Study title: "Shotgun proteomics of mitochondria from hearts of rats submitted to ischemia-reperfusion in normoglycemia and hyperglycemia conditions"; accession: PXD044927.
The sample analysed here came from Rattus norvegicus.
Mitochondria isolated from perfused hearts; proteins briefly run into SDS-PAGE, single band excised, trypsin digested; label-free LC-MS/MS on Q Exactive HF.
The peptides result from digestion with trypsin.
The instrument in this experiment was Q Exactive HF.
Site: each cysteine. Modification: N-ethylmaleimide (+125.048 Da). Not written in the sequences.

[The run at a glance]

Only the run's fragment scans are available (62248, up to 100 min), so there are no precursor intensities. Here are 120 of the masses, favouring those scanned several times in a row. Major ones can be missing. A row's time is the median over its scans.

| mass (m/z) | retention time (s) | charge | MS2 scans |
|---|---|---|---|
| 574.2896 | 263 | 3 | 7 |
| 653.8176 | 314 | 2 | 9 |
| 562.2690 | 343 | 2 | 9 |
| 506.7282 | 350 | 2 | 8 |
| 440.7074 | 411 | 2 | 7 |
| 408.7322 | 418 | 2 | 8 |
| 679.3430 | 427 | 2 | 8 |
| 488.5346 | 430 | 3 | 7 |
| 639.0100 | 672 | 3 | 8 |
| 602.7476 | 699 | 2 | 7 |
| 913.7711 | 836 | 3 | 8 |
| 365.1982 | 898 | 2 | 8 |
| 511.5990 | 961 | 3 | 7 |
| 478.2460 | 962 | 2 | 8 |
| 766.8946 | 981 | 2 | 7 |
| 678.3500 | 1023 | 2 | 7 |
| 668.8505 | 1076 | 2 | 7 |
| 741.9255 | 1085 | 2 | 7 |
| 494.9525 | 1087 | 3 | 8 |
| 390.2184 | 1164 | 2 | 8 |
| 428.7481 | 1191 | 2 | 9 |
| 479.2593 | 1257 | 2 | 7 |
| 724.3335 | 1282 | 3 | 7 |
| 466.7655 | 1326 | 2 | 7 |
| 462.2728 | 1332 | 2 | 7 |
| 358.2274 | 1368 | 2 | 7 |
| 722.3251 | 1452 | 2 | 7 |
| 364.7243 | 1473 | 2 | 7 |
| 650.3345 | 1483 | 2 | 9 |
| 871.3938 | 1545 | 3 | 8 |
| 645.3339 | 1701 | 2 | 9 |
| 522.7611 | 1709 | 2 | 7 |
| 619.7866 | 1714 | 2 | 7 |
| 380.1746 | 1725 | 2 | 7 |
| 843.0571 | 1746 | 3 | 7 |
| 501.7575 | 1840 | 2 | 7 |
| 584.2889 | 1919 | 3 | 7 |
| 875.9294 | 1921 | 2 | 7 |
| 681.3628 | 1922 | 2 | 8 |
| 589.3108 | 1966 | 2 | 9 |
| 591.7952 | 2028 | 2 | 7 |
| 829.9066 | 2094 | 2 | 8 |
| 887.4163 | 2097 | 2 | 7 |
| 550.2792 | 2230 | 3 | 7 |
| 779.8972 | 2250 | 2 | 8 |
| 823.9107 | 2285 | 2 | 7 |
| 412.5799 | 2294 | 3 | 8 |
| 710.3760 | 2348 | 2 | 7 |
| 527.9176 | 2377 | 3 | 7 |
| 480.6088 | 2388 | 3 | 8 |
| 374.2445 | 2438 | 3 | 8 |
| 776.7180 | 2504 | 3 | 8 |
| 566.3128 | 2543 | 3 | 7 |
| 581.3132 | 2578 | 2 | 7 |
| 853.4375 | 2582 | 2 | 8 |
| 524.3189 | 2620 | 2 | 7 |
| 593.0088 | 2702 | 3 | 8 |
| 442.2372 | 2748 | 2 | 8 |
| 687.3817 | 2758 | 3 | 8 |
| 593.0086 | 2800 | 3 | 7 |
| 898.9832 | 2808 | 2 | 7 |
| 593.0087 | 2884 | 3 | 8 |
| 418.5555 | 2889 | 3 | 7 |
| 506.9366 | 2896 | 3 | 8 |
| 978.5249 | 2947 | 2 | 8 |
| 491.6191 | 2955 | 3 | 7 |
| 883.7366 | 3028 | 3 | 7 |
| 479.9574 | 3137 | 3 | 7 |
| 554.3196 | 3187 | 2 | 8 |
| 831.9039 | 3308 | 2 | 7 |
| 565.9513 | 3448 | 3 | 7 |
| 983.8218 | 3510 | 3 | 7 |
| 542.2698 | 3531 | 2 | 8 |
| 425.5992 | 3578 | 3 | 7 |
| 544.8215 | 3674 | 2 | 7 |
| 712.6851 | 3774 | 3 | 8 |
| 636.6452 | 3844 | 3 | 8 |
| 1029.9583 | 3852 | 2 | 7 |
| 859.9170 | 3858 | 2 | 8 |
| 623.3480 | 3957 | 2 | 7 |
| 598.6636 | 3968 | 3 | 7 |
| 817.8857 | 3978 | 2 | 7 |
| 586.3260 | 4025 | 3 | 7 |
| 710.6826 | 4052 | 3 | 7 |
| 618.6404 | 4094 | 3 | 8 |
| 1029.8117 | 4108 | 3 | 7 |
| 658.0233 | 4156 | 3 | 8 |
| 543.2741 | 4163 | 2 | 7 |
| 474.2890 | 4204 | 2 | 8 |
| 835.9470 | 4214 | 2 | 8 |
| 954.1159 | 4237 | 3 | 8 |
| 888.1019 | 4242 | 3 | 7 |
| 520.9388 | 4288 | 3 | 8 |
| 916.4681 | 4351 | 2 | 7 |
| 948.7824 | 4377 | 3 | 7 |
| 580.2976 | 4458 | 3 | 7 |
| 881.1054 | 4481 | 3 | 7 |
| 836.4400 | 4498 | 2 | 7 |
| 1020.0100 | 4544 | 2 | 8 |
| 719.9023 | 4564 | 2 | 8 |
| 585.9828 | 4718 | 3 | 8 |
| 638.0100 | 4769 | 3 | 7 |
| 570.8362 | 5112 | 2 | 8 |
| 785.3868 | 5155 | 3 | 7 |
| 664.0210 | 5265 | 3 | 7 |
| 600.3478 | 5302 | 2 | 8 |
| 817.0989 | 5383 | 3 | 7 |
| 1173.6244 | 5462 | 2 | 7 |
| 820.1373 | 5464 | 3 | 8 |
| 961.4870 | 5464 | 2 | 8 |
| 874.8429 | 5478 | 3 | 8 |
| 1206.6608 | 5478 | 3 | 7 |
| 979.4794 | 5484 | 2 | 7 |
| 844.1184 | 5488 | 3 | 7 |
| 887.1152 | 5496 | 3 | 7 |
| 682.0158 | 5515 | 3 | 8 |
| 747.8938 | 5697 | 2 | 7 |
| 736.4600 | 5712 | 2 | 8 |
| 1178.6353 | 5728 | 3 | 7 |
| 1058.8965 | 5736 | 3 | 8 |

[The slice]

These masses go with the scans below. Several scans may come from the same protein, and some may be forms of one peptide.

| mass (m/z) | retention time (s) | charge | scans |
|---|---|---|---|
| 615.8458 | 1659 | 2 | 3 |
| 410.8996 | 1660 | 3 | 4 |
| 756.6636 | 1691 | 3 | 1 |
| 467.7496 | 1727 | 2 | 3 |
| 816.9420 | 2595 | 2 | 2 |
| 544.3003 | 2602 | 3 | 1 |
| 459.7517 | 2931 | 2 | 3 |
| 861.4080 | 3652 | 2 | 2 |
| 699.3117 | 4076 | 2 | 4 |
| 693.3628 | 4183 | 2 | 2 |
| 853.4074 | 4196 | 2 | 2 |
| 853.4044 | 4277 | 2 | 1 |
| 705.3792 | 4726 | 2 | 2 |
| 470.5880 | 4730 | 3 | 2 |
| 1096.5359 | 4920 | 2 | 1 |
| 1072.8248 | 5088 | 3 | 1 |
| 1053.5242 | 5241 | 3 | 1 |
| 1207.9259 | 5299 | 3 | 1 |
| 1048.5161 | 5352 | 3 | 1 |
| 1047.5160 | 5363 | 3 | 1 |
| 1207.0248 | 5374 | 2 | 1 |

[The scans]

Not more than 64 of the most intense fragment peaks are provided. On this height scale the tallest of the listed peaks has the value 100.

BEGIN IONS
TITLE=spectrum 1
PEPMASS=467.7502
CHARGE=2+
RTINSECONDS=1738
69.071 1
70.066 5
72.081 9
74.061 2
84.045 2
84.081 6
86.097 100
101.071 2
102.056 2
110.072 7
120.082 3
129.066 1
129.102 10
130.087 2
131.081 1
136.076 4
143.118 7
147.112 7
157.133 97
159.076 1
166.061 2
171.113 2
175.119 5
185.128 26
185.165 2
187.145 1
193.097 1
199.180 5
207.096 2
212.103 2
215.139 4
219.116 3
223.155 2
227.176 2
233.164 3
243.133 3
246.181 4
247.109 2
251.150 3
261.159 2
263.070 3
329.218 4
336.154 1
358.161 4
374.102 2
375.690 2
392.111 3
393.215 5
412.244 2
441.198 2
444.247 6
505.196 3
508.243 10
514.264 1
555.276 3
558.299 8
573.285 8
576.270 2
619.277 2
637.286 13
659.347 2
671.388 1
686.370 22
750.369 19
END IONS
What each peak is: y1 = 147.112 | y2 = 246.181 | y3 = 393.215 | y4 = 508.243 | y5 = 637.286 | y6 = 750.369 | y6^2 = 375.690 | b2 = 185.128 | y1-18 = 129.102 | y1-17 = 130.087 | y3-64 = 329.218 | y4-64 = 444.247 | y5-64 = 573.285 | y5-18 = 619.277 | y6-64 = 686.370 | a2 = 157.133 | int IL-28 = 199.180 | int LE-28 = 215.139 | int M[Oxidation]V-28 = 219.116 | int IL = 227.176 | int LE = 243.133 | int M[Oxidation]V = 247.109 | int DM[Oxidation] = 263.070 | int LED = 358.161 | int EDM[Oxidation]-18 = 374.102 | int EDM[Oxidation] = 392.111 | int LEDM[Oxidation] = 505.196 | imm. V = 72.081 | imm. E-18 = 84.045 | imm. K-17 = 84.081 | imm. L/I = 86.097 | imm. E = 102.056
Likeliest peptide: AILEDM[Oxidation]VK (firm)
Source protein: Long-chain-fatty-acid--CoA ligase 1 (Acsl1, P18163)

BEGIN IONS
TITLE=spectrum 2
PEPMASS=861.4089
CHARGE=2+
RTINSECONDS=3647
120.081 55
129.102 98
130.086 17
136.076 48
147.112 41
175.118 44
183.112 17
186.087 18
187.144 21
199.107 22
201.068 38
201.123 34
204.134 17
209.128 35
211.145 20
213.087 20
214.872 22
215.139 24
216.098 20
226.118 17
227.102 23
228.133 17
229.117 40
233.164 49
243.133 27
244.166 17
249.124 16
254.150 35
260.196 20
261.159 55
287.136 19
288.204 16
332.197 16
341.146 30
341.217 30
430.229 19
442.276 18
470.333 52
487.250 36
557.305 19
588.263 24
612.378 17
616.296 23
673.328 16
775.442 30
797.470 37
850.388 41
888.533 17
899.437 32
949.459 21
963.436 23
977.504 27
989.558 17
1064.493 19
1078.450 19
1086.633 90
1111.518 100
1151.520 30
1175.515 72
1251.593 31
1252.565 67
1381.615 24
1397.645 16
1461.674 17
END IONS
What each peak is: y1 = 175.118 | y8 = 963.436 | y9 = 1078.450 | y10 = 1175.515 | y10^2 = 588.263 | b2 = 261.159 | b3 = 332.197 | y8-64 = 899.437 | y10-64 = 1111.518 | y13-64 = 1397.645 | a2 = 233.164 | imm. F = 120.081
Likeliest peptide: IFANTPDSGCVLGM[Oxidation]R (good)
Source protein: ATP-dependent 6-phosphofructokinase, muscle type (Pfkm, P47858)
Likely interfering peptide: LDIETSDVSFEGPEGK, 2+, precursor 861.91. Ions: y1 = 147.112 | y2 = 204.134 | b2 = 229.117 | y4 = 430.229 | y5 = 487.250 | y6 = 616.296 | y8 = 850.388 | y9 = 949.459 | y10 = 1064.493 | y11 = 1151.520 | y12 = 1252.565 | y13 = 1381.615

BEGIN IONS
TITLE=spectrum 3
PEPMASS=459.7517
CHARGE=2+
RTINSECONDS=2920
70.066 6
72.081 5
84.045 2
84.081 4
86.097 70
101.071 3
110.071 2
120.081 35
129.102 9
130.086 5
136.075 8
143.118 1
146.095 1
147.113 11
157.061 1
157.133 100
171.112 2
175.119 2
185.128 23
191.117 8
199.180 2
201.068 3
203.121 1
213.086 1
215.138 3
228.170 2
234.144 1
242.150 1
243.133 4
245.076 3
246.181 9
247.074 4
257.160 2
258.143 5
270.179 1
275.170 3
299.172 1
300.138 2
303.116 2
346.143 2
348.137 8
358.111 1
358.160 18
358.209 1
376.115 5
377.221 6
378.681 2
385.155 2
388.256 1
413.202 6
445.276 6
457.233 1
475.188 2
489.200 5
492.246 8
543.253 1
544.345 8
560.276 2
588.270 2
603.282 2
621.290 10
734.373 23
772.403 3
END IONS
Relative to scan 1, this peptide measures about 16.00 Da lighter. Shared peaks include scan 1's b2, y1 and y2. Shifted by that mass: that scan's y3 to 377.221, y4 to 492.246, y5 to 621.290, y6 to 734.373.
What each peak is: y1 = 147.113 | y2 = 246.181 | y3 = 377.221 | y4 = 492.246 | y5 = 621.290 | y6 = 734.373 | b2 = 185.128 | y1-18 = 129.102 | y1-17 = 130.086 | y2-18 = 228.170 | y5-18 = 603.282 | a2 = 157.133 | int LE-28 = 215.138 | int LE = 243.133 | int ED = 245.076 | int DM = 247.074 | int DMV = 346.143 | int LED = 358.160 | int EDM = 376.115 | int EDMV = 475.188 | int LEDM = 489.200 | imm. V = 72.081 | imm. E-18 = 84.045 | imm. K-17 = 84.081 | imm. L/I = 86.097
Likeliest peptide: AILEDMVK (firm)
Source protein: Long-chain-fatty-acid--CoA ligase 1 (Acsl1, P18163)
Likely interfering peptide: FCVGLQK, 2+, precursor 460.24. Ions: y2 = 275.170 | y3 = 388.256 | y4 = 445.276 | y5 = 544.345 | y6 = 772.403

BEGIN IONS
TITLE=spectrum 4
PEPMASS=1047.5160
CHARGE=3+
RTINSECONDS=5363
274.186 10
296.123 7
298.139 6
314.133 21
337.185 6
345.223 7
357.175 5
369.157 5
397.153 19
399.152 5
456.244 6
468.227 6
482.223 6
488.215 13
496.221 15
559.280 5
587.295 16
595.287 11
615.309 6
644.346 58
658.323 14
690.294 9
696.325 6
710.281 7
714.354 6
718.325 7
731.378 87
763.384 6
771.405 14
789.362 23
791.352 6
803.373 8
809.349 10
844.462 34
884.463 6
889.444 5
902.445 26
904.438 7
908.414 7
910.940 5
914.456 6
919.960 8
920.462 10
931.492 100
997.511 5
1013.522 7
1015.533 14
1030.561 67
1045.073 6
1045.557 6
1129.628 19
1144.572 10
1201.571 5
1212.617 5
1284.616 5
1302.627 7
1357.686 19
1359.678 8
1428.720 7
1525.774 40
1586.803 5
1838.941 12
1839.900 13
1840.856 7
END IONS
What each peak is: y2 = 274.186 | y3 = 345.223 | y6 = 644.346 | y7 = 731.378 | y8 = 844.462 | y9 = 931.492 | y10 = 1030.561 | y11 = 1129.628 | y12 = 1357.686 | y13 = 1428.720 | y14 = 1525.774 | y14^2 = 763.384 | y17^2 = 919.960 | b5 = 488.215 | b7 = 718.325 | b8 = 789.362 | b9 = 902.445 | b10 = 1015.533 | b11 = 1144.572 | y7-17 = 714.354 | y17-18^2 = 910.940 | b10-18 = 997.511 | int TPD-18 = 296.123 | int TPD = 314.133 | int GVEA = 357.175 | int PAC = 397.153 | int PDTPA = 482.223 | int PACV = 496.221 | int PACVV = 595.287 | int PDTPAC = 710.281 | y17^2 M+1 = 920.462
Likeliest peptide: MGVEAVMALLEGTPDTPACVVSLSGNQAVR (firm)
Source protein: a variant or close relative of ATP-dependent 6-phosphofructokinase, muscle type (Pfkm, P47858)

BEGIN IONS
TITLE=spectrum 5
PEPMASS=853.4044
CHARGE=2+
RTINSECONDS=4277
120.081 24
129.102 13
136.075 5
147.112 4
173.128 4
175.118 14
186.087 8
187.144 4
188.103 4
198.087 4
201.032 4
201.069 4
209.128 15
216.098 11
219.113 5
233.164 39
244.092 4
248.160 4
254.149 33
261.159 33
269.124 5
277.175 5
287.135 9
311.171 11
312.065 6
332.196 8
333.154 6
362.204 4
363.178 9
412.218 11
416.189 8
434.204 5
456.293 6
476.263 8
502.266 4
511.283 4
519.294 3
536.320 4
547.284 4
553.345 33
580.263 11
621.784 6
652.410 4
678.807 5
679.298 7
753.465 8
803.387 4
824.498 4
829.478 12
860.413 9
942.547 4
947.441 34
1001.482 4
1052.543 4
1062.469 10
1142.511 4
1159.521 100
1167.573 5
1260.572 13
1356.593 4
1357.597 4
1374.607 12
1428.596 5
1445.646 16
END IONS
Relative to scan 2, this peptide measures about 16.01 Da lighter. Shared peaks include scan 2's b2, b3 and y1. Shifted by that mass, divided by the ion's charge: that scan's y8 to 947.441, y10 to 1159.521, y10^2 to 580.263.
What each peak is: y1 = 175.118 | y3 = 363.178 | y4 = 476.263 | y6 = 803.387 | y7 = 860.413 | y8 = 947.441 | y9 = 1062.469 | y10 = 1159.521 | y10^2 = 580.263 | y11 = 1260.572 | y12 = 1374.607 | y13 = 1445.646 | b2 = 261.159 | b3 = 332.196 | b5 = 547.284 | y11-18^2 = 621.784 | y12-18 = 1356.593 | y12-18^2 = 678.807 | y12-17^2 = 679.298 | a2 = 233.164 | a5 = 519.294 | int AN = 186.087 | int NT-28 = 188.103 | int NT-18 = 198.087 | int NT = 216.098 | int FA = 219.113 | int ANT-18 = 269.124 | int ANT = 287.135 | int FAN = 333.154 | int FANT = 434.204 | imm. F = 120.081 | y12-18 M+1 = 1357.597
Likeliest peptide: IFANTPDSGCVLGMR (firm)
Source protein: ATP-dependent 6-phosphofructokinase, muscle type (Pfkm, P47858)

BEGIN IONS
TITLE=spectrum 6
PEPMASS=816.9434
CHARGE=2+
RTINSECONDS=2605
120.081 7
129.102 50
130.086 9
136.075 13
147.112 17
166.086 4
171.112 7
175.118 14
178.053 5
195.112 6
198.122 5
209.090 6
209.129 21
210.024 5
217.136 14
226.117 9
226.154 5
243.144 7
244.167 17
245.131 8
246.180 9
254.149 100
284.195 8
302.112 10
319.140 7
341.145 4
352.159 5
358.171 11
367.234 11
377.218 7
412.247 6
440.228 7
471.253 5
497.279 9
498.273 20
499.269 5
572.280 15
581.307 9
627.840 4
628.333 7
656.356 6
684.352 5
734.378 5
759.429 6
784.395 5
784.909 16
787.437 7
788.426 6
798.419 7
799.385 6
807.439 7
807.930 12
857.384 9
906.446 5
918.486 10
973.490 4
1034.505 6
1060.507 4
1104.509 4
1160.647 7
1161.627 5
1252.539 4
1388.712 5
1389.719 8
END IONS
What each peak is: y1 = 147.112 | y2 = 246.180 | y3 = 377.218 | y6 = 734.378 | y8 = 918.486 | y10 = 1161.627 | y10^2 = 581.307 | y12 = 1389.719 | y13^2 = 759.429 | b2 = 243.144 | b3 = 358.171 | b4 = 471.253 | b11^2 = 628.333 | y1-18 = 129.102 | y1-17 = 130.086 | b2-17 = 226.117 | b3-17 = 341.145 | prec-18^2 = 807.439 | prec-17^2 = 807.930
Likeliest peptide: NKDIN[Deamidated]KAILEDMVK with an M+1 precursor (good)
Source protein: Long-chain-fatty-acid--CoA ligase 1 (Acsl1, P18163)

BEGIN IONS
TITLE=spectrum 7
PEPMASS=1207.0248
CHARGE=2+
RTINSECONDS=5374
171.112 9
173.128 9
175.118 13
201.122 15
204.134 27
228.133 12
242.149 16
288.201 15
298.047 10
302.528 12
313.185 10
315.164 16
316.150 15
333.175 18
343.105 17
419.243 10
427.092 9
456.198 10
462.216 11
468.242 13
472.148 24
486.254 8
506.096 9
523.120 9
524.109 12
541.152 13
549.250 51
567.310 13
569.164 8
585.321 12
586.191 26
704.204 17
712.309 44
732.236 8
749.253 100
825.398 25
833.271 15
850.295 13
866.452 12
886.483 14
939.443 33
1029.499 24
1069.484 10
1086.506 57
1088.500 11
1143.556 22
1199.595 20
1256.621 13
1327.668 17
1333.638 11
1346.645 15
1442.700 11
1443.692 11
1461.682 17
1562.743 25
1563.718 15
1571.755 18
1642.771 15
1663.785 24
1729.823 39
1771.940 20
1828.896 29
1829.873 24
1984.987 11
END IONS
What each peak is: y2 = 204.134 | y3 = 333.175 | y4 = 462.216 | y5 = 549.250 | y6 = 712.309 | y7 = 825.398 | y8 = 939.443 | y9 = 1086.506 | y10 = 1199.595 | y11 = 1346.645 | y12 = 1461.682 | y13 = 1562.743 | y14 = 1663.785 | b2 = 343.105 | b3 = 472.148 | b4 = 586.191 | b5 = 749.253 | b6 = 850.295 | y3-18 = 315.164 | y3-17 = 316.150 | y9-17 = 1069.484 | y12-18 = 1443.692 | b4-17 = 569.164 | b5-17 = 732.236 | b6-17 = 833.271 | int NL = 228.133
Likeliest peptide: CNENYTTDFIFNLYSEEGK with an M+1 precursor (firm)
Source protein: ATP-dependent 6-phosphofructokinase, muscle type (Pfkm, P47858)

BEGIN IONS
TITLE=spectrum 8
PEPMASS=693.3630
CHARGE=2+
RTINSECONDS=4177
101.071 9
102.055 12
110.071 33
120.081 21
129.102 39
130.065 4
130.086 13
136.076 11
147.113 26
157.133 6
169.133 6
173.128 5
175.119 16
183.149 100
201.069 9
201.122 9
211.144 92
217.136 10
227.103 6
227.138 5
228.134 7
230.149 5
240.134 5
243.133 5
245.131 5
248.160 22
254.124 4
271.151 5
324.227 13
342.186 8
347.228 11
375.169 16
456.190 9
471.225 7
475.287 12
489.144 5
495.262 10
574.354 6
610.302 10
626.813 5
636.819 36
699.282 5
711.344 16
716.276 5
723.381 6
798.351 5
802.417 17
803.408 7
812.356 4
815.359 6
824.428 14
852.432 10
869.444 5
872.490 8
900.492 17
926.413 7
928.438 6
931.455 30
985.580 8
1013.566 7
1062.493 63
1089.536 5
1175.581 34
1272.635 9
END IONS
What each peak is: y1 = 147.113 | y2 = 248.160 | y3 = 347.228 | y4 = 475.287 | y5 = 574.354 | y6 = 802.417 | y7 = 931.455 | y8 = 1062.493 | y9 = 1175.581 | y10 = 1272.635 | y10^2 = 636.819 | b2 = 211.144 | b3 = 324.227 | y1-18 = 129.102 | y1-17 = 130.086 | y2-18 = 230.149 | a2 = 183.149 | int VT-28 = 173.128 | int VT = 201.122 | int LM-28 = 217.136 | int VQ = 228.134 | int LM = 245.131 | int PLM = 342.186 | int CVQ = 456.190 | int PLME = 471.225 | int MEC = 489.144 | int PLMEC = 699.282 | int PLMECV = 798.351 | imm. Q = 101.071 | imm. E = 102.055
Likeliest peptide: LPLMECVQVTK (firm)
Source protein: ATP-dependent 6-phosphofructokinase, muscle type (Pfkm, P47858) (or a close relative)

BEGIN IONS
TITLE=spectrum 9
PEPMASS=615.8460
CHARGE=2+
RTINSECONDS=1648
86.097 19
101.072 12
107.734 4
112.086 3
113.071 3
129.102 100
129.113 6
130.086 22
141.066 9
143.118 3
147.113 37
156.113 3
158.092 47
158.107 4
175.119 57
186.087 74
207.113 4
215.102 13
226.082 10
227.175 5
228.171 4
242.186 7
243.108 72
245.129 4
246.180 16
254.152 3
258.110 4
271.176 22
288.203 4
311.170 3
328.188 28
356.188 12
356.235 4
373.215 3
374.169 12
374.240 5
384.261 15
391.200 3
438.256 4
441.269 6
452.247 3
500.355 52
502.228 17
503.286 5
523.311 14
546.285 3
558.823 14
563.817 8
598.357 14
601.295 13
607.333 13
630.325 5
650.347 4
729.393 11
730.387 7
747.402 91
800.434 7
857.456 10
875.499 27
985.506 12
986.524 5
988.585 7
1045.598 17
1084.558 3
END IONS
What each peak is: y1 = 147.113 | y2 = 246.180 | y3 = 374.240 | y4 = 503.286 | y5 = 650.347 | y6 = 747.402 | y7 = 875.499 | y7^2 = 438.256 | y8 = 988.585 | y9 = 1045.598 | y9^2 = 523.311 | y10^2 = 558.823 | b2 = 186.087 | b3 = 243.108 | b4 = 356.188 | b8 = 857.456 | b9 = 985.506 | b10 = 1084.558 | y1-18 = 129.102 | y1-17 = 130.086 | y2-18 = 228.171 | y6-18 = 729.393 | y6-17 = 730.387 | b3-17 = 226.082 | a2 = 158.092 | prec-17^2 = 607.333 | int LK = 242.186 | int PF = 245.129 | int EQ = 258.110 | int PFE = 374.169 | int PFEQ = 502.228 | int PFEQV = 601.295 | imm. L/I = 86.097 | imm. Q = 101.072
Likeliest peptide: NAGLKPFEQVK (firm)
Source protein: Long-chain-fatty-acid--CoA ligase 1 (Acsl1, P18163)

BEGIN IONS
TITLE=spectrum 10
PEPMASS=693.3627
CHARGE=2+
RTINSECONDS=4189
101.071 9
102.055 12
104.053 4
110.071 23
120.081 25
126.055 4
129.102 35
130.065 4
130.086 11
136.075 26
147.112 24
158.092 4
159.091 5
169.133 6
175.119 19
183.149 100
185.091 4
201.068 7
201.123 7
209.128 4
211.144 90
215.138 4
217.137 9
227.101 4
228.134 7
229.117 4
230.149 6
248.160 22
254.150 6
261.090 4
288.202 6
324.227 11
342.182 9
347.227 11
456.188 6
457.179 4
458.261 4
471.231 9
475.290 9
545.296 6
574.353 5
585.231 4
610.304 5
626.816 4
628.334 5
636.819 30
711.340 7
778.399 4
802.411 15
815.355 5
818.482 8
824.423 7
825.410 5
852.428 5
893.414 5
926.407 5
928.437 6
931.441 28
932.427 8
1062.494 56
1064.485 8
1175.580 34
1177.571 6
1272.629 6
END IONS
Same precursor as scan 8 and at about the same time. Recurring here: that scan's y3, y4, y5, y6, y8, y9, y10 and y10^2.
What each peak is: y1 = 147.112 | y2 = 248.160 | y3 = 347.227 | y4 = 475.290 | y5 = 574.353 | y6 = 802.411 | y8 = 1062.494 | y9 = 1175.580 | y10 = 1272.629 | y10^2 = 636.819 | b2 = 211.144 | b3 = 324.227 | y1-18 = 129.102 | y1-17 = 130.086 | y2-18 = 230.149 | y4-17 = 458.261 | a2 = 183.149 | int VT = 201.123 | int VQ = 228.134 | int ME = 261.090 | int PLM = 342.182 | int CVQ = 456.188 | int ECVQ = 585.231 | imm. Q = 101.071 | imm. E = 102.055 | imm. M = 104.053
Likeliest peptide: LPLMECVQVTK (firm)
Source protein: ATP-dependent 6-phosphofructokinase, muscle type (Pfkm, P47858) (or a close relative)

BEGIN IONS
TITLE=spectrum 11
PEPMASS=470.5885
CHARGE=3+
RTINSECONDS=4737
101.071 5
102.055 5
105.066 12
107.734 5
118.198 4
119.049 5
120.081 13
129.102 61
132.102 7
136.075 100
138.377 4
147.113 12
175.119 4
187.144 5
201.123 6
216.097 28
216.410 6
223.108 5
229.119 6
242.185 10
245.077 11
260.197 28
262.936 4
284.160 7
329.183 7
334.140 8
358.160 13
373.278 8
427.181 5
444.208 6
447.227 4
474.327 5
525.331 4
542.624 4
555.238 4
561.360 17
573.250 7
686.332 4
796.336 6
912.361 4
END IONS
What each peak is: y1 = 132.102 | y2 = 260.197 | y3 = 373.278 | y3^2 = 187.144 | y4 = 474.327 | y5 = 561.360 | b2 = 216.097 | b3 = 329.183 | b4 = 444.208 | b5 = 573.250 | b6 = 686.332 | y2-18 = 242.185 | b4-17 = 427.181 | b5-18 = 555.238 | int ID-28 = 201.123 | int ID = 229.119 | int DE = 245.077 | int IDE = 358.160 | imm. Q = 101.071 | imm. E = 102.055 | imm. Y = 136.075
Likeliest peptide: SQIDELYSTIKI (firm)
Source protein: Long-chain-fatty-acid--CoA ligase 1 (Acsl1, P18163)

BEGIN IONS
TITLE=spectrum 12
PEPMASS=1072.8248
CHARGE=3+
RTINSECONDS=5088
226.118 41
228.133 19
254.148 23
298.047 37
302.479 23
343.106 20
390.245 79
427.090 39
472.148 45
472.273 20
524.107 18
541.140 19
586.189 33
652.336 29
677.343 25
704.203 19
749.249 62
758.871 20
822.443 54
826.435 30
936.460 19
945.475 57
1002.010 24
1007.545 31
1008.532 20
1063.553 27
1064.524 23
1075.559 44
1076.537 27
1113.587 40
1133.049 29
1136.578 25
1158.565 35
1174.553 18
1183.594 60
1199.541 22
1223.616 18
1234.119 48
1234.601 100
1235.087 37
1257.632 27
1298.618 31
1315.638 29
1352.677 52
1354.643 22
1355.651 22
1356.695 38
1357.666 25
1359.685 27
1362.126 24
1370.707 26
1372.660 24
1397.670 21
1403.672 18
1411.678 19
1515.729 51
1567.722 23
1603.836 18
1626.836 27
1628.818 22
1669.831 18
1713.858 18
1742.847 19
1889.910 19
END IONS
What each peak is: y3 = 390.245 | y5 = 652.336 | y7 = 822.443 | y9 = 1007.545 | y12 = 1352.677 | y13 = 1515.729 | y14 = 1628.818 | y15 = 1742.847 | y16 = 1889.910 | y16^2 = 945.475 | y17^2 = 1002.010 | y18^2 = 1075.559 | y19^2 = 1133.049 | y20^2 = 1183.594 | y21^2 = 1234.119 | y22^2 = 1315.638 | y23^2 = 1372.660 | b2 = 343.106 | b3 = 472.148 | b4 = 586.189 | b5 = 749.249 | y16-18^2 = 936.460 | int NL = 228.133
Likeliest peptide: CNENYTTDFIFNLYSEEGKGIFDSRK with an M+1 precursor (firm)
Source protein: ATP-dependent 6-phosphofructokinase, muscle type (Pfkm, P47858)

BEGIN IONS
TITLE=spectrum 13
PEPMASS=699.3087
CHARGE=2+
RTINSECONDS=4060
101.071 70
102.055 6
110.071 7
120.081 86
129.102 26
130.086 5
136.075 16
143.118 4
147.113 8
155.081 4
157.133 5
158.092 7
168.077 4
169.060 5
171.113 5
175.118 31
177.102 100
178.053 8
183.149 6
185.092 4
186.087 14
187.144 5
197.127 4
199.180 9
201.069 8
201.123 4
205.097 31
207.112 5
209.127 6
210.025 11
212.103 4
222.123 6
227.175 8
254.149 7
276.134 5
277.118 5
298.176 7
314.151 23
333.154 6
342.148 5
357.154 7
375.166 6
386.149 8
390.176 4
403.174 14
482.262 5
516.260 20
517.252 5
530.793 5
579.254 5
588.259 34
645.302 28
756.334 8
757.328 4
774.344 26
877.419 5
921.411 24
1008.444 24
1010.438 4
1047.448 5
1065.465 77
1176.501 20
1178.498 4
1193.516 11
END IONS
What each peak is: y1 = 175.118 | y2 = 403.174 | y3 = 516.260 | y4 = 645.302 | y5 = 774.344 | y6 = 921.411 | y7 = 1008.444 | y8 = 1065.465 | y9 = 1193.516 | b2 = 205.097 | b3 = 333.154 | b4 = 390.176 | y1-17 = 158.092 | y2-17 = 386.149 | y5-18 = 756.334 | y8-18 = 1047.448 | y9-17 = 1176.501 | y9-18^2 = 588.259 | a2 = 177.102 | int QG = 186.087 | int FQ = 276.134 | int FE = 277.118 | int LC-28 = 314.151 | int LC = 342.148 | imm. Q = 101.071 | imm. E = 102.055 | imm. F = 120.081
Likeliest peptide: GFQGSFEELCR (firm)
Source protein: Long-chain-fatty-acid--CoA ligase 1 (Acsl1, P18163)

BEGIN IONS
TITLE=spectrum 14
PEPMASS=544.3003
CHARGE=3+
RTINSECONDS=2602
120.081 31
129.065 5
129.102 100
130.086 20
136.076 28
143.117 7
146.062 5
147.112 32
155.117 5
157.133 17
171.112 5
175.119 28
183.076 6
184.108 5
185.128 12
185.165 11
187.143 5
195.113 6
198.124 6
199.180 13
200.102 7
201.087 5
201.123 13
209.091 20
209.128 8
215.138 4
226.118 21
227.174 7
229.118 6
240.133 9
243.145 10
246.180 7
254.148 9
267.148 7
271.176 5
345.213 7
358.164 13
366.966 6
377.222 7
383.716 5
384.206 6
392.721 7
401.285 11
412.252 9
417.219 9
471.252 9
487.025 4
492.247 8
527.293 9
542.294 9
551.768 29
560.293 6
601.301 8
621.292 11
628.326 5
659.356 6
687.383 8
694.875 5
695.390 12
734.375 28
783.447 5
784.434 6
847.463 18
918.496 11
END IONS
Relative to scan 3, this peptide measures about 712.39 Da heavier. Shared peaks include that scan's y1, y2, y3, y4, y5 and y6.
What each peak is: y1 = 147.112 | y2 = 246.180 | y3 = 377.222 | y4 = 492.247 | y5 = 621.292 | y6 = 734.375 | y7 = 847.463 | y8 = 918.496 | y12^2 = 694.875 | b2 = 243.145 | b4 = 471.252 | b7 = 784.434 | b7^2 = 392.721 | y1-18 = 129.102 | y1-17 = 130.086 | b2-17 = 226.118 | b6-18 = 695.390 | b7-18^2 = 383.716 | b7-17^2 = 384.206 | int LED = 358.164
Likeliest peptide: NKDINKAILEDMVK (firm)
Source protein: Long-chain-fatty-acid--CoA ligase 1 (Acsl1, P18163)

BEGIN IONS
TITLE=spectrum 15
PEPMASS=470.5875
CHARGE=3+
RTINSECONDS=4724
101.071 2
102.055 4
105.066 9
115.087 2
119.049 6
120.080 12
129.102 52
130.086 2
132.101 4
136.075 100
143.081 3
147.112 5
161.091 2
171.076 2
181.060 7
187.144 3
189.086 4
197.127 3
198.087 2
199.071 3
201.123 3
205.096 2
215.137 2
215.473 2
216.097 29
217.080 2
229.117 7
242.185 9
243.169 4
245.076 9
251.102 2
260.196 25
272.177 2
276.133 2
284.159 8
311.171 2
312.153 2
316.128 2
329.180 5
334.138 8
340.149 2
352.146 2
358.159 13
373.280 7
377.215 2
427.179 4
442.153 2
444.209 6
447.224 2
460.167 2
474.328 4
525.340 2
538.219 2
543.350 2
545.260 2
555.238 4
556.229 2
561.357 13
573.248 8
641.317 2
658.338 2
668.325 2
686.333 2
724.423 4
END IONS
The same precursor as scan 11 and at about the same time. The peaks in common include that scan's b5, b6, y1, y2, y3, y3^2, y4 and y5.
What each peak is: y1 = 132.101 | y2 = 260.196 | y3 = 373.280 | y3^2 = 187.144 | y4 = 474.328 | y5 = 561.357 | y6 = 724.423 | b2 = 216.097 | b3 = 329.180 | b4 = 444.209 | b5 = 573.248 | b6 = 686.333 | y2-18 = 242.185 | y2-17 = 243.169 | y5-18 = 543.350 | y5-18^2 = 272.177 | b2-18 = 198.087 | b2-17 = 199.071 | b3-18 = 311.171 | b3-17 = 312.153 | b4-17 = 427.179 | b5-18 = 555.238 | b6-18 = 668.325 | a6 = 658.338 | int ST-28 = 161.091 | int ST-18 = 171.076 | int ST = 189.086 | int TI-18 = 197.127 | int ID-28 = 201.123 | int TI = 215.137 | int DE-28 = 217.080 | int ID = 229.117 | int DE = 245.076 | int YS = 251.102 | int IDE-18 = 340.149 | int IDE = 358.159 | imm. Q = 101.071 | imm. E = 102.055 | imm. Y = 136.075
Likeliest peptide: SQIDELYSTIKI (firm)
Source protein: Long-chain-fatty-acid--CoA ligase 1 (Acsl1, P18163)

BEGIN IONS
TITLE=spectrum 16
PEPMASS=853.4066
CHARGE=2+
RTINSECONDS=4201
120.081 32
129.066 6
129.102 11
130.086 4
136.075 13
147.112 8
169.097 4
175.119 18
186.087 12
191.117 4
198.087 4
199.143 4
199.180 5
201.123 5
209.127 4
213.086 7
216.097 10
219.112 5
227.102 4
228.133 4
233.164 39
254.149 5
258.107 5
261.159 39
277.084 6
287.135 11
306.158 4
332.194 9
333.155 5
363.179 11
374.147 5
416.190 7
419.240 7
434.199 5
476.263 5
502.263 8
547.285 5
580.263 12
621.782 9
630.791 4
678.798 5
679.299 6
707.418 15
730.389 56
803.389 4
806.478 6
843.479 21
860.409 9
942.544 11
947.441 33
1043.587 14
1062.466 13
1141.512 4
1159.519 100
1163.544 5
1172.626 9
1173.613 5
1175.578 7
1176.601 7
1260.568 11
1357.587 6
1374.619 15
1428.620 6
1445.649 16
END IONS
The same precursor as scan 5. Recurring here: that scan's y7, y8, y9, y10, y10^2, y11, y12 and y13.
What each peak is: y1 = 175.119 | y2 = 306.158 | y3 = 363.179 | y4 = 476.263 | y6 = 803.389 | y7 = 860.409 | y8 = 947.441 | y9 = 1062.466 | y10 = 1159.519 | y10^2 = 580.263 | y11 = 1260.568 | y11^2 = 630.791 | y12 = 1374.619 | y13 = 1445.649 | b2 = 261.159 | b3 = 332.194 | b5 = 547.285 | y10-18 = 1141.512 | y11-18^2 = 621.782 | y12-17 = 1357.587 | y12-18^2 = 678.798 | y12-17^2 = 679.299 | y13-17 = 1428.620 | a2 = 233.164 | int AN = 186.087 | int FA-28 = 191.117 | int NT-18 = 198.087 | int PD = 213.086 | int NT = 216.097 | int FA = 219.112 | int ANT = 287.135 | int FAN = 333.155 | int FANT = 434.199 | imm. F = 120.081
Likeliest peptide: IFANTPDSGCVLGMR (firm)
Source protein: ATP-dependent 6-phosphofructokinase, muscle type (Pfkm, P47858)

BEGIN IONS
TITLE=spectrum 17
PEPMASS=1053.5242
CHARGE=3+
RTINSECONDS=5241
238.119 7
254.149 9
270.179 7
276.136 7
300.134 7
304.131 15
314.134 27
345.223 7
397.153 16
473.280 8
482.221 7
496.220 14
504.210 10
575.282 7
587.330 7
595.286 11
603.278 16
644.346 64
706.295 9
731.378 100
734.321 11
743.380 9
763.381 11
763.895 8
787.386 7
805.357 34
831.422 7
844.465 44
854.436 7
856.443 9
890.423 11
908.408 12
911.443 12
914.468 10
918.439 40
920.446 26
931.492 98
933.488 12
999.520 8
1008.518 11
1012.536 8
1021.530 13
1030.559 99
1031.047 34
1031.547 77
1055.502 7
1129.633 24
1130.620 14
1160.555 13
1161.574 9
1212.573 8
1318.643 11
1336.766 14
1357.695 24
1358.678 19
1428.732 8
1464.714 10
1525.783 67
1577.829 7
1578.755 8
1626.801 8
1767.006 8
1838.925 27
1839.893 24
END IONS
What each peak is: y3 = 345.223 | y4 = 473.280 | y5 = 587.330 | y6 = 644.346 | y7 = 731.378 | y8 = 844.465 | y9 = 931.492 | y10 = 1030.559 | y11 = 1129.633 | y12 = 1357.695 | y13 = 1428.732 | y14 = 1525.783 | y14^2 = 763.381 | y15 = 1626.801 | y17 = 1838.925 | b3 = 304.131 | b5 = 504.210 | b6 = 603.278 | b7 = 734.321 | b8 = 805.357 | b9 = 918.439 | b10 = 1031.547 | b11 = 1160.555 | b13 = 1318.643 | y9-17 = 914.468 | y10-18 = 1012.536 | y17-17^2 = 911.443 | a3 = 276.136 | a6 = 575.282 | int TPD = 314.134 | int PAC = 397.153 | int PDTPA = 482.221 | int PACV = 496.220 | int PACVV = 595.286
Likeliest peptide: M[Oxidation]GVEAVMALLEGTPDTPACVVSLSGNQAVR with an M+2 precursor (firm)
Source protein: a variant or close relative of ATP-dependent 6-phosphofructokinase, muscle type (Pfkm, P47858)

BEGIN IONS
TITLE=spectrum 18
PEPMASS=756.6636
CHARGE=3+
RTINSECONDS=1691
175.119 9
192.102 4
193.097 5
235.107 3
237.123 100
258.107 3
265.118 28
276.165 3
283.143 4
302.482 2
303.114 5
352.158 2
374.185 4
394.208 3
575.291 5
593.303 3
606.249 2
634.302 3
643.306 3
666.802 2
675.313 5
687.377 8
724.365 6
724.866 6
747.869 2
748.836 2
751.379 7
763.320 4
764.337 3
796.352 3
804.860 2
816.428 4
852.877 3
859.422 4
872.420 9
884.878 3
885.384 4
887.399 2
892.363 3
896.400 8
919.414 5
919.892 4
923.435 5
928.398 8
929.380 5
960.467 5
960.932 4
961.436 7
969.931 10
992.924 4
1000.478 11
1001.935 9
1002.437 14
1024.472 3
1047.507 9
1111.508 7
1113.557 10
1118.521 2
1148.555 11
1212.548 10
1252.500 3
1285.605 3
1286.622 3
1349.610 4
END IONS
What each peak is: nothing assigned
Likeliest peptide: no confident match

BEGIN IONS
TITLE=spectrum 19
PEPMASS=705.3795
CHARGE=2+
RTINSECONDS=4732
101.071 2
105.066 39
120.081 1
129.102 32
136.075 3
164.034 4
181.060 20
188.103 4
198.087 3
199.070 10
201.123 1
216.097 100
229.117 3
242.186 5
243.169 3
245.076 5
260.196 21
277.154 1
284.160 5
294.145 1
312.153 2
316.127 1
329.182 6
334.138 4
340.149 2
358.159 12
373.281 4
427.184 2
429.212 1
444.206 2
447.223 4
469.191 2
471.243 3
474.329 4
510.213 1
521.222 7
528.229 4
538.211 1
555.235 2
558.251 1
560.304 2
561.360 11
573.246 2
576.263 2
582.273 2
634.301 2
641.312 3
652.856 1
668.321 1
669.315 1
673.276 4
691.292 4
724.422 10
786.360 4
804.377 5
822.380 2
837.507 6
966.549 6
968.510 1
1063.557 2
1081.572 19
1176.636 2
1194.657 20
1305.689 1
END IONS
Same neutral mass as scan 11, in a different charge state and at about the same time. Shared peaks include scan 11's b2, b3, b4, b5, y2, y3, y4 and y5.
What each peak is: y2 = 260.196 | y3 = 373.281 | y4 = 474.329 | y5 = 561.360 | y6 = 724.422 | y7 = 837.507 | y8 = 966.549 | y9 = 1081.572 | y10 = 1194.657 | b2 = 216.097 | b3 = 329.182 | b4 = 444.206 | b5 = 573.246 | y2-18 = 242.186 | y2-17 = 243.169 | y9-18 = 1063.557 | y10-18 = 1176.636 | y11-17 = 1305.689 | y11-18^2 = 652.856 | b2-18 = 198.087 | b2-17 = 199.070 | b3-17 = 312.153 | b4-17 = 427.184 | b5-18 = 555.235 | b6-18 = 668.321 | b6-17 = 669.315 | a2 = 188.103 | int ID-28 = 201.123 | int ID = 229.117 | int DE = 245.076 | int LY = 277.154 | int IDE-18 = 340.149 | int IDE = 358.159 | int IDEL = 471.243 | int DELY = 521.222 | imm. Q = 101.071 | imm. Y = 136.075
Likeliest peptide: SQIDELYSTIKI (firm)
Source protein: Long-chain-fatty-acid--CoA ligase 1 (Acsl1, P18163)

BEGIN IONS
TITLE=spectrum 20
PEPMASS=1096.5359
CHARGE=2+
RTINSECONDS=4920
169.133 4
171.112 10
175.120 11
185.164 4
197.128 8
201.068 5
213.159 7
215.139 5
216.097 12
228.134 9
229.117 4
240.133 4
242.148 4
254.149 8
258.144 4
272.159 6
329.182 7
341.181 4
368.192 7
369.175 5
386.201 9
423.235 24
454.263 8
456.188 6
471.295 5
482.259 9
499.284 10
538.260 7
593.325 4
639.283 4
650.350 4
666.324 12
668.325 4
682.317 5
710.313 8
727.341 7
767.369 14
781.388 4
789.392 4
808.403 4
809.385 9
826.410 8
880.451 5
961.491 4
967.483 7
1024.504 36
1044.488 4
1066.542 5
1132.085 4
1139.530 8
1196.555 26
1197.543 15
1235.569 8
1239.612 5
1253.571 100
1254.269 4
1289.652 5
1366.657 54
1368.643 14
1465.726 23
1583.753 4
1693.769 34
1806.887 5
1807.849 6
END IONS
What each peak is: y1 = 175.120 | y3 = 423.235 | y4 = 538.260 | y6 = 666.324 | y7 = 767.369 | y8 = 880.451 | y9 = 967.483 | y10 = 1024.504 | y11 = 1139.530 | y12 = 1196.555 | y13 = 1253.571 | y14 = 1366.657 | y15 = 1465.726 | y16 = 1693.769 | y17 = 1806.887 | b2 = 171.112 | b3 = 272.159 | b4 = 386.201 | b5 = 499.284 | b6 = 727.341 | b7 = 826.410 | b16 = 1583.753 | y13-18 = 1235.569 | b3-18 = 254.149 | b4-18 = 368.192 | b4-17 = 369.175 | b5-17 = 482.259 | b6-17 = 710.313 | b7-18 = 808.403 | b7-17 = 809.385 | a5 = 471.295 | int VI-28 = 185.164 | int IT-18 = 197.128 | int VI = 213.159 | int IT = 215.139 | int TN = 216.097 | int NL = 228.134 | int GSL-18 = 240.133 | int GSL = 258.144 | int ITN = 329.182 | int NLC = 456.188
Likeliest peptide: GITNLCVIGGDGSLTGADTFR (firm)
Source protein: ATP-dependent 6-phosphofructokinase, muscle type (Pfkm, P47858)

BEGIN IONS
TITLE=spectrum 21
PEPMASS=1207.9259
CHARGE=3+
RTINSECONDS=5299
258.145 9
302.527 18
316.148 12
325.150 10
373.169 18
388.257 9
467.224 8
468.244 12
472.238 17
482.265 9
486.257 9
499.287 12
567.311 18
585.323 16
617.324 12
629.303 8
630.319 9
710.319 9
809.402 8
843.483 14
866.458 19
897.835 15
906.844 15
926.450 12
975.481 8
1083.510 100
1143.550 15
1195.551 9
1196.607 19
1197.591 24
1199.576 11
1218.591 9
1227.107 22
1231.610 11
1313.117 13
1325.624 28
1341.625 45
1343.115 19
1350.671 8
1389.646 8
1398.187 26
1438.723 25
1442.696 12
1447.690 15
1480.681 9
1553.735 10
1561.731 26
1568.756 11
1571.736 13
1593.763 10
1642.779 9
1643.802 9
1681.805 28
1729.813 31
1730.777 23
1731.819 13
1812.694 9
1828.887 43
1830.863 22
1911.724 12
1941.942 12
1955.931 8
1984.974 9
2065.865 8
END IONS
What each peak is: y3 = 388.257 | y5 = 617.324 | y7 = 843.483 | y10 = 1231.610 | y12 = 1447.690 | y15^2 = 926.450 | y22^2 = 1227.107 | y24^2 = 1313.117 | y25^2 = 1341.625 | y26^2 = 1398.187 | y28^2 = 1561.731 | b5 = 499.287 | b23^2 = 1195.551 | b26^2 = 1389.646 | y2-17 = 258.145 | y4-17 = 486.257 | y16-17^2 = 975.481 | y22-17^2 = 1218.591 | y27-18^2 = 1438.723 | b5-17 = 482.265 | b6-17 = 710.319 | b7-17 = 809.402 | int SDL = 316.148 | int DGSL = 373.169
Likeliest peptide: GITNLCVIGGDGSLTGADTFRSEWSDLLNDLQK with an M+1 precursor (good)
Source protein: ATP-dependent 6-phosphofructokinase, muscle type (Pfkm, P47858)

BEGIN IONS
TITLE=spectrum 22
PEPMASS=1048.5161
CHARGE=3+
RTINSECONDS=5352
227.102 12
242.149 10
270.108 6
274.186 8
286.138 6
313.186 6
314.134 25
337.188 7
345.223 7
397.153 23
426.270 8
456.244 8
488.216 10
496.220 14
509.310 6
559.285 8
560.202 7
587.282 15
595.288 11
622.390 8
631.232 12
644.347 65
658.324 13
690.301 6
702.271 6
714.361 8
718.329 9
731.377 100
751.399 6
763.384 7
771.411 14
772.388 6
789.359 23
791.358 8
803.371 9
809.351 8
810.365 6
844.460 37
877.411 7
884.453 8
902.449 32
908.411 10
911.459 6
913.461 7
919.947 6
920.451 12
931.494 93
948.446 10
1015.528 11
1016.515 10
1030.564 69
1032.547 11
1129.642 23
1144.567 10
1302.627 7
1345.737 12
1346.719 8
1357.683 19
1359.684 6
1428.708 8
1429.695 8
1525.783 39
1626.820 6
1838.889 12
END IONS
What each peak is: y2 = 274.186 | y3 = 345.223 | y6 = 644.347 | y7 = 731.377 | y8 = 844.460 | y9 = 931.494 | y10 = 1030.564 | y11 = 1129.642 | y12 = 1357.683 | y13 = 1428.708 | y14 = 1525.783 | y14^2 = 763.384 | y15 = 1626.820 | y17 = 1838.889 | y17^2 = 919.947 | b5 = 488.216 | b6 = 587.282 | b7 = 718.329 | b8 = 789.359 | b9 = 902.449 | b10 = 1015.528 | b11 = 1144.567 | b13 = 1302.627 | y7-17 = 714.361 | a6 = 559.285 | int GVE = 286.138 | int TPD = 314.134 | int PAC = 397.153 | int PACV = 496.220 | int PACVV = 595.288 | y17^2 M+1 = 920.451
Likeliest peptide: MGVEAVMALLEGTPDTPACVVSLSGNQAVR with an M+3 precursor (firm)
Source protein: a variant or close relative of ATP-dependent 6-phosphofructokinase, muscle type (Pfkm, P47858)

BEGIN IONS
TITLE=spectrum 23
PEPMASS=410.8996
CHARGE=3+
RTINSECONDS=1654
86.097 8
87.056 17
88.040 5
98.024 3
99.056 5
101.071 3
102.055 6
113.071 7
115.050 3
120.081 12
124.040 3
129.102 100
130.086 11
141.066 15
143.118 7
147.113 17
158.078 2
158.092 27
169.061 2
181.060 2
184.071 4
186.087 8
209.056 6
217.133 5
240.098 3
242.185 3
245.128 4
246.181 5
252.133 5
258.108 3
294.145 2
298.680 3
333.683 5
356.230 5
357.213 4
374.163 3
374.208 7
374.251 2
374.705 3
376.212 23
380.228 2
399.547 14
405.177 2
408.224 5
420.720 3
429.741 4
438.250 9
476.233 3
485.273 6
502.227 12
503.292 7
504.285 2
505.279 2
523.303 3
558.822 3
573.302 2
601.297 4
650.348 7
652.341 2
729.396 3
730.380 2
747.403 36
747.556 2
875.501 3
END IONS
Same neutral mass as scan 9, in a different charge state and at about the same time. Shared peaks include scan 9's y1, y2, y5, y6, y7, y7^2, y9^2 and y10^2.
What each peak is: y1 = 147.113 | y2 = 246.181 | y5 = 650.348 | y6 = 747.403 | y6^2 = 374.208 | y7 = 875.501 | y7^2 = 438.250 | y9^2 = 523.303 | y10^2 = 558.822 | b2 = 186.087 | y1-18 = 129.102 | y1-17 = 130.086 | y3-18 = 356.230 | y3-17 = 357.213 | y4-18 = 485.273 | y6-18 = 729.396 | y6-17 = 730.380 | y7-17^2 = 429.741 | b2-17 = 169.061 | b8-17^2 = 420.720 | a1 = 87.056 | a2 = 158.092 | int PF-28 = 217.133 | int EQ-18 = 240.098 | int LK = 242.185 | int PF = 245.128 | int EQ = 258.108 | int FEQ = 405.177 | int PFEQ = 502.227 | int PFEQV = 601.297 | imm. L/I = 86.097 | imm. Q = 101.071 | imm. E = 102.055 | imm. F = 120.081
Likeliest peptide: NAGLKPFEQVK (firm)
Source protein: Long-chain-fatty-acid--CoA ligase 1 (Acsl1, P18163)

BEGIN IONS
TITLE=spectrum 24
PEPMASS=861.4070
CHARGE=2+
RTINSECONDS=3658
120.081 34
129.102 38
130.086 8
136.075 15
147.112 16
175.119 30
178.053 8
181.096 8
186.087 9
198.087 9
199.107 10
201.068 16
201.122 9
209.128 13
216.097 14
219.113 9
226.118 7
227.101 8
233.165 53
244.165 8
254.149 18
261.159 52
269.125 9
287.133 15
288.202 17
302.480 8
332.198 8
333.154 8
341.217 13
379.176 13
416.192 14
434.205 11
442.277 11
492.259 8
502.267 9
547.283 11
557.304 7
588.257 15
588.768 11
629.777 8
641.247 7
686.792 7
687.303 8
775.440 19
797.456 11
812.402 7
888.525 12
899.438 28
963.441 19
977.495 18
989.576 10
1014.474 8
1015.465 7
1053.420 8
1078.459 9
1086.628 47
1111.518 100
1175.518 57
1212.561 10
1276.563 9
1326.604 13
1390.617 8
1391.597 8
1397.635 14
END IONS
The same precursor as scan 2 and at about the same time. Recurring here: that scan's b2, b3, y1, y8, y9, y10 and y10^2.
What each peak is: y1 = 175.119 | y3 = 379.176 | y4 = 492.259 | y8 = 963.441 | y9 = 1078.459 | y10 = 1175.518 | y10^2 = 588.257 | y11 = 1276.563 | y12 = 1390.617 | b2 = 261.159 | b3 = 332.198 | b5 = 547.283 | y7-64 = 812.402 | y8-64 = 899.438 | y10-64 = 1111.518 | y11-64 = 1212.561 | y11-18^2 = 629.777 | y12-18^2 = 686.792 | y12-17^2 = 687.303 | b12-17 = 1326.604 | a2 = 233.165 | int ANT-18 = 269.125 | int ANT = 287.133 | int FAN = 333.154 | int FANT = 434.205 | imm. F = 120.081
Likeliest peptide: IFANTPDSGCVLGM[Oxidation]R (firm)
Source protein: ATP-dependent 6-phosphofructokinase, muscle type (Pfkm, P47858)

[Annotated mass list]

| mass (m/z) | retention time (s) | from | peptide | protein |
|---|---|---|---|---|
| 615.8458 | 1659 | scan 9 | NAGLKPFEQVK | Acsl1 |
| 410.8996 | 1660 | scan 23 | NAGLKPFEQVK | Acsl1 |
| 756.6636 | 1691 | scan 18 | unknown | - |
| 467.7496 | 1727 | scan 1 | AILEDM[Oxidation]VK | Acsl1 |
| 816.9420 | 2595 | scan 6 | NKDIN[Deamidated]KAILEDMVK with an M+1 precursor | Acsl1 |
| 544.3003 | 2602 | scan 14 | NKDINKAILEDMVK | Acsl1 |
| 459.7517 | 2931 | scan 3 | AILEDMVK | Acsl1 |
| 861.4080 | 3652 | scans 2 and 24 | IFANTPDSGCVLGM[Oxidation]R | Pfkm |
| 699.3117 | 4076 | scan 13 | GFQGSFEELCR | Acsl1 |
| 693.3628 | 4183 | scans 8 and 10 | LPLMECVQVTK | Pfkm (or a close relative) |
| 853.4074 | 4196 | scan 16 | IFANTPDSGCVLGMR | Pfkm |
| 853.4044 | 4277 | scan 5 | IFANTPDSGCVLGMR | Pfkm |
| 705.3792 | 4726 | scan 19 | SQIDELYSTIKI | Acsl1 |
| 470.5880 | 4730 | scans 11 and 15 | SQIDELYSTIKI | Acsl1 |
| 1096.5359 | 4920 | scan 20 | GITNLCVIGGDGSLTGADTFR | Pfkm |
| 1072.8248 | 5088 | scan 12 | CNENYTTDFIFNLYSEEGKGIFDSRK with an M+1 precursor | Pfkm |
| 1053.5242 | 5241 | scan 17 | M[Oxidation]GVEAVMALLEGTPDTPACVVSLSGNQAVR with an M+2 precursor | a variant or close relative of Pfkm |
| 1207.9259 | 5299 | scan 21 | GITNLCVIGGDGSLTGADTFRSEWSDLLNDLQK with an M+1 precursor | Pfkm |
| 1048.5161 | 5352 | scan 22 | MGVEAVMALLEGTPDTPACVVSLSGNQAVR with an M+3 precursor | a variant or close relative of Pfkm |
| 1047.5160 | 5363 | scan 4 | MGVEAVMALLEGTPDTPACVVSLSGNQAVR | a variant or close relative of Pfkm |
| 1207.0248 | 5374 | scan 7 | CNENYTTDFIFNLYSEEGK with an M+1 precursor | Pfkm |

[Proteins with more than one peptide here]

- Scans 1, 3, 6, 9, 11, 13, 14, 15, 19 and 23: 5 peptides of Long-chain-fatty-acid--CoA ligase 1 (Acsl1, P18163). These scans cover residues 617-641, 645-655 and 688-699 of its 699 residues.
- Scans 2, 4, 5, 7, 8, 10, 12, 16, 17, 20, 21, 22 and 24: 7 peptides of ATP-dependent 6-phosphofructokinase, muscle type (Pfkm, P47858) or of its close relatives.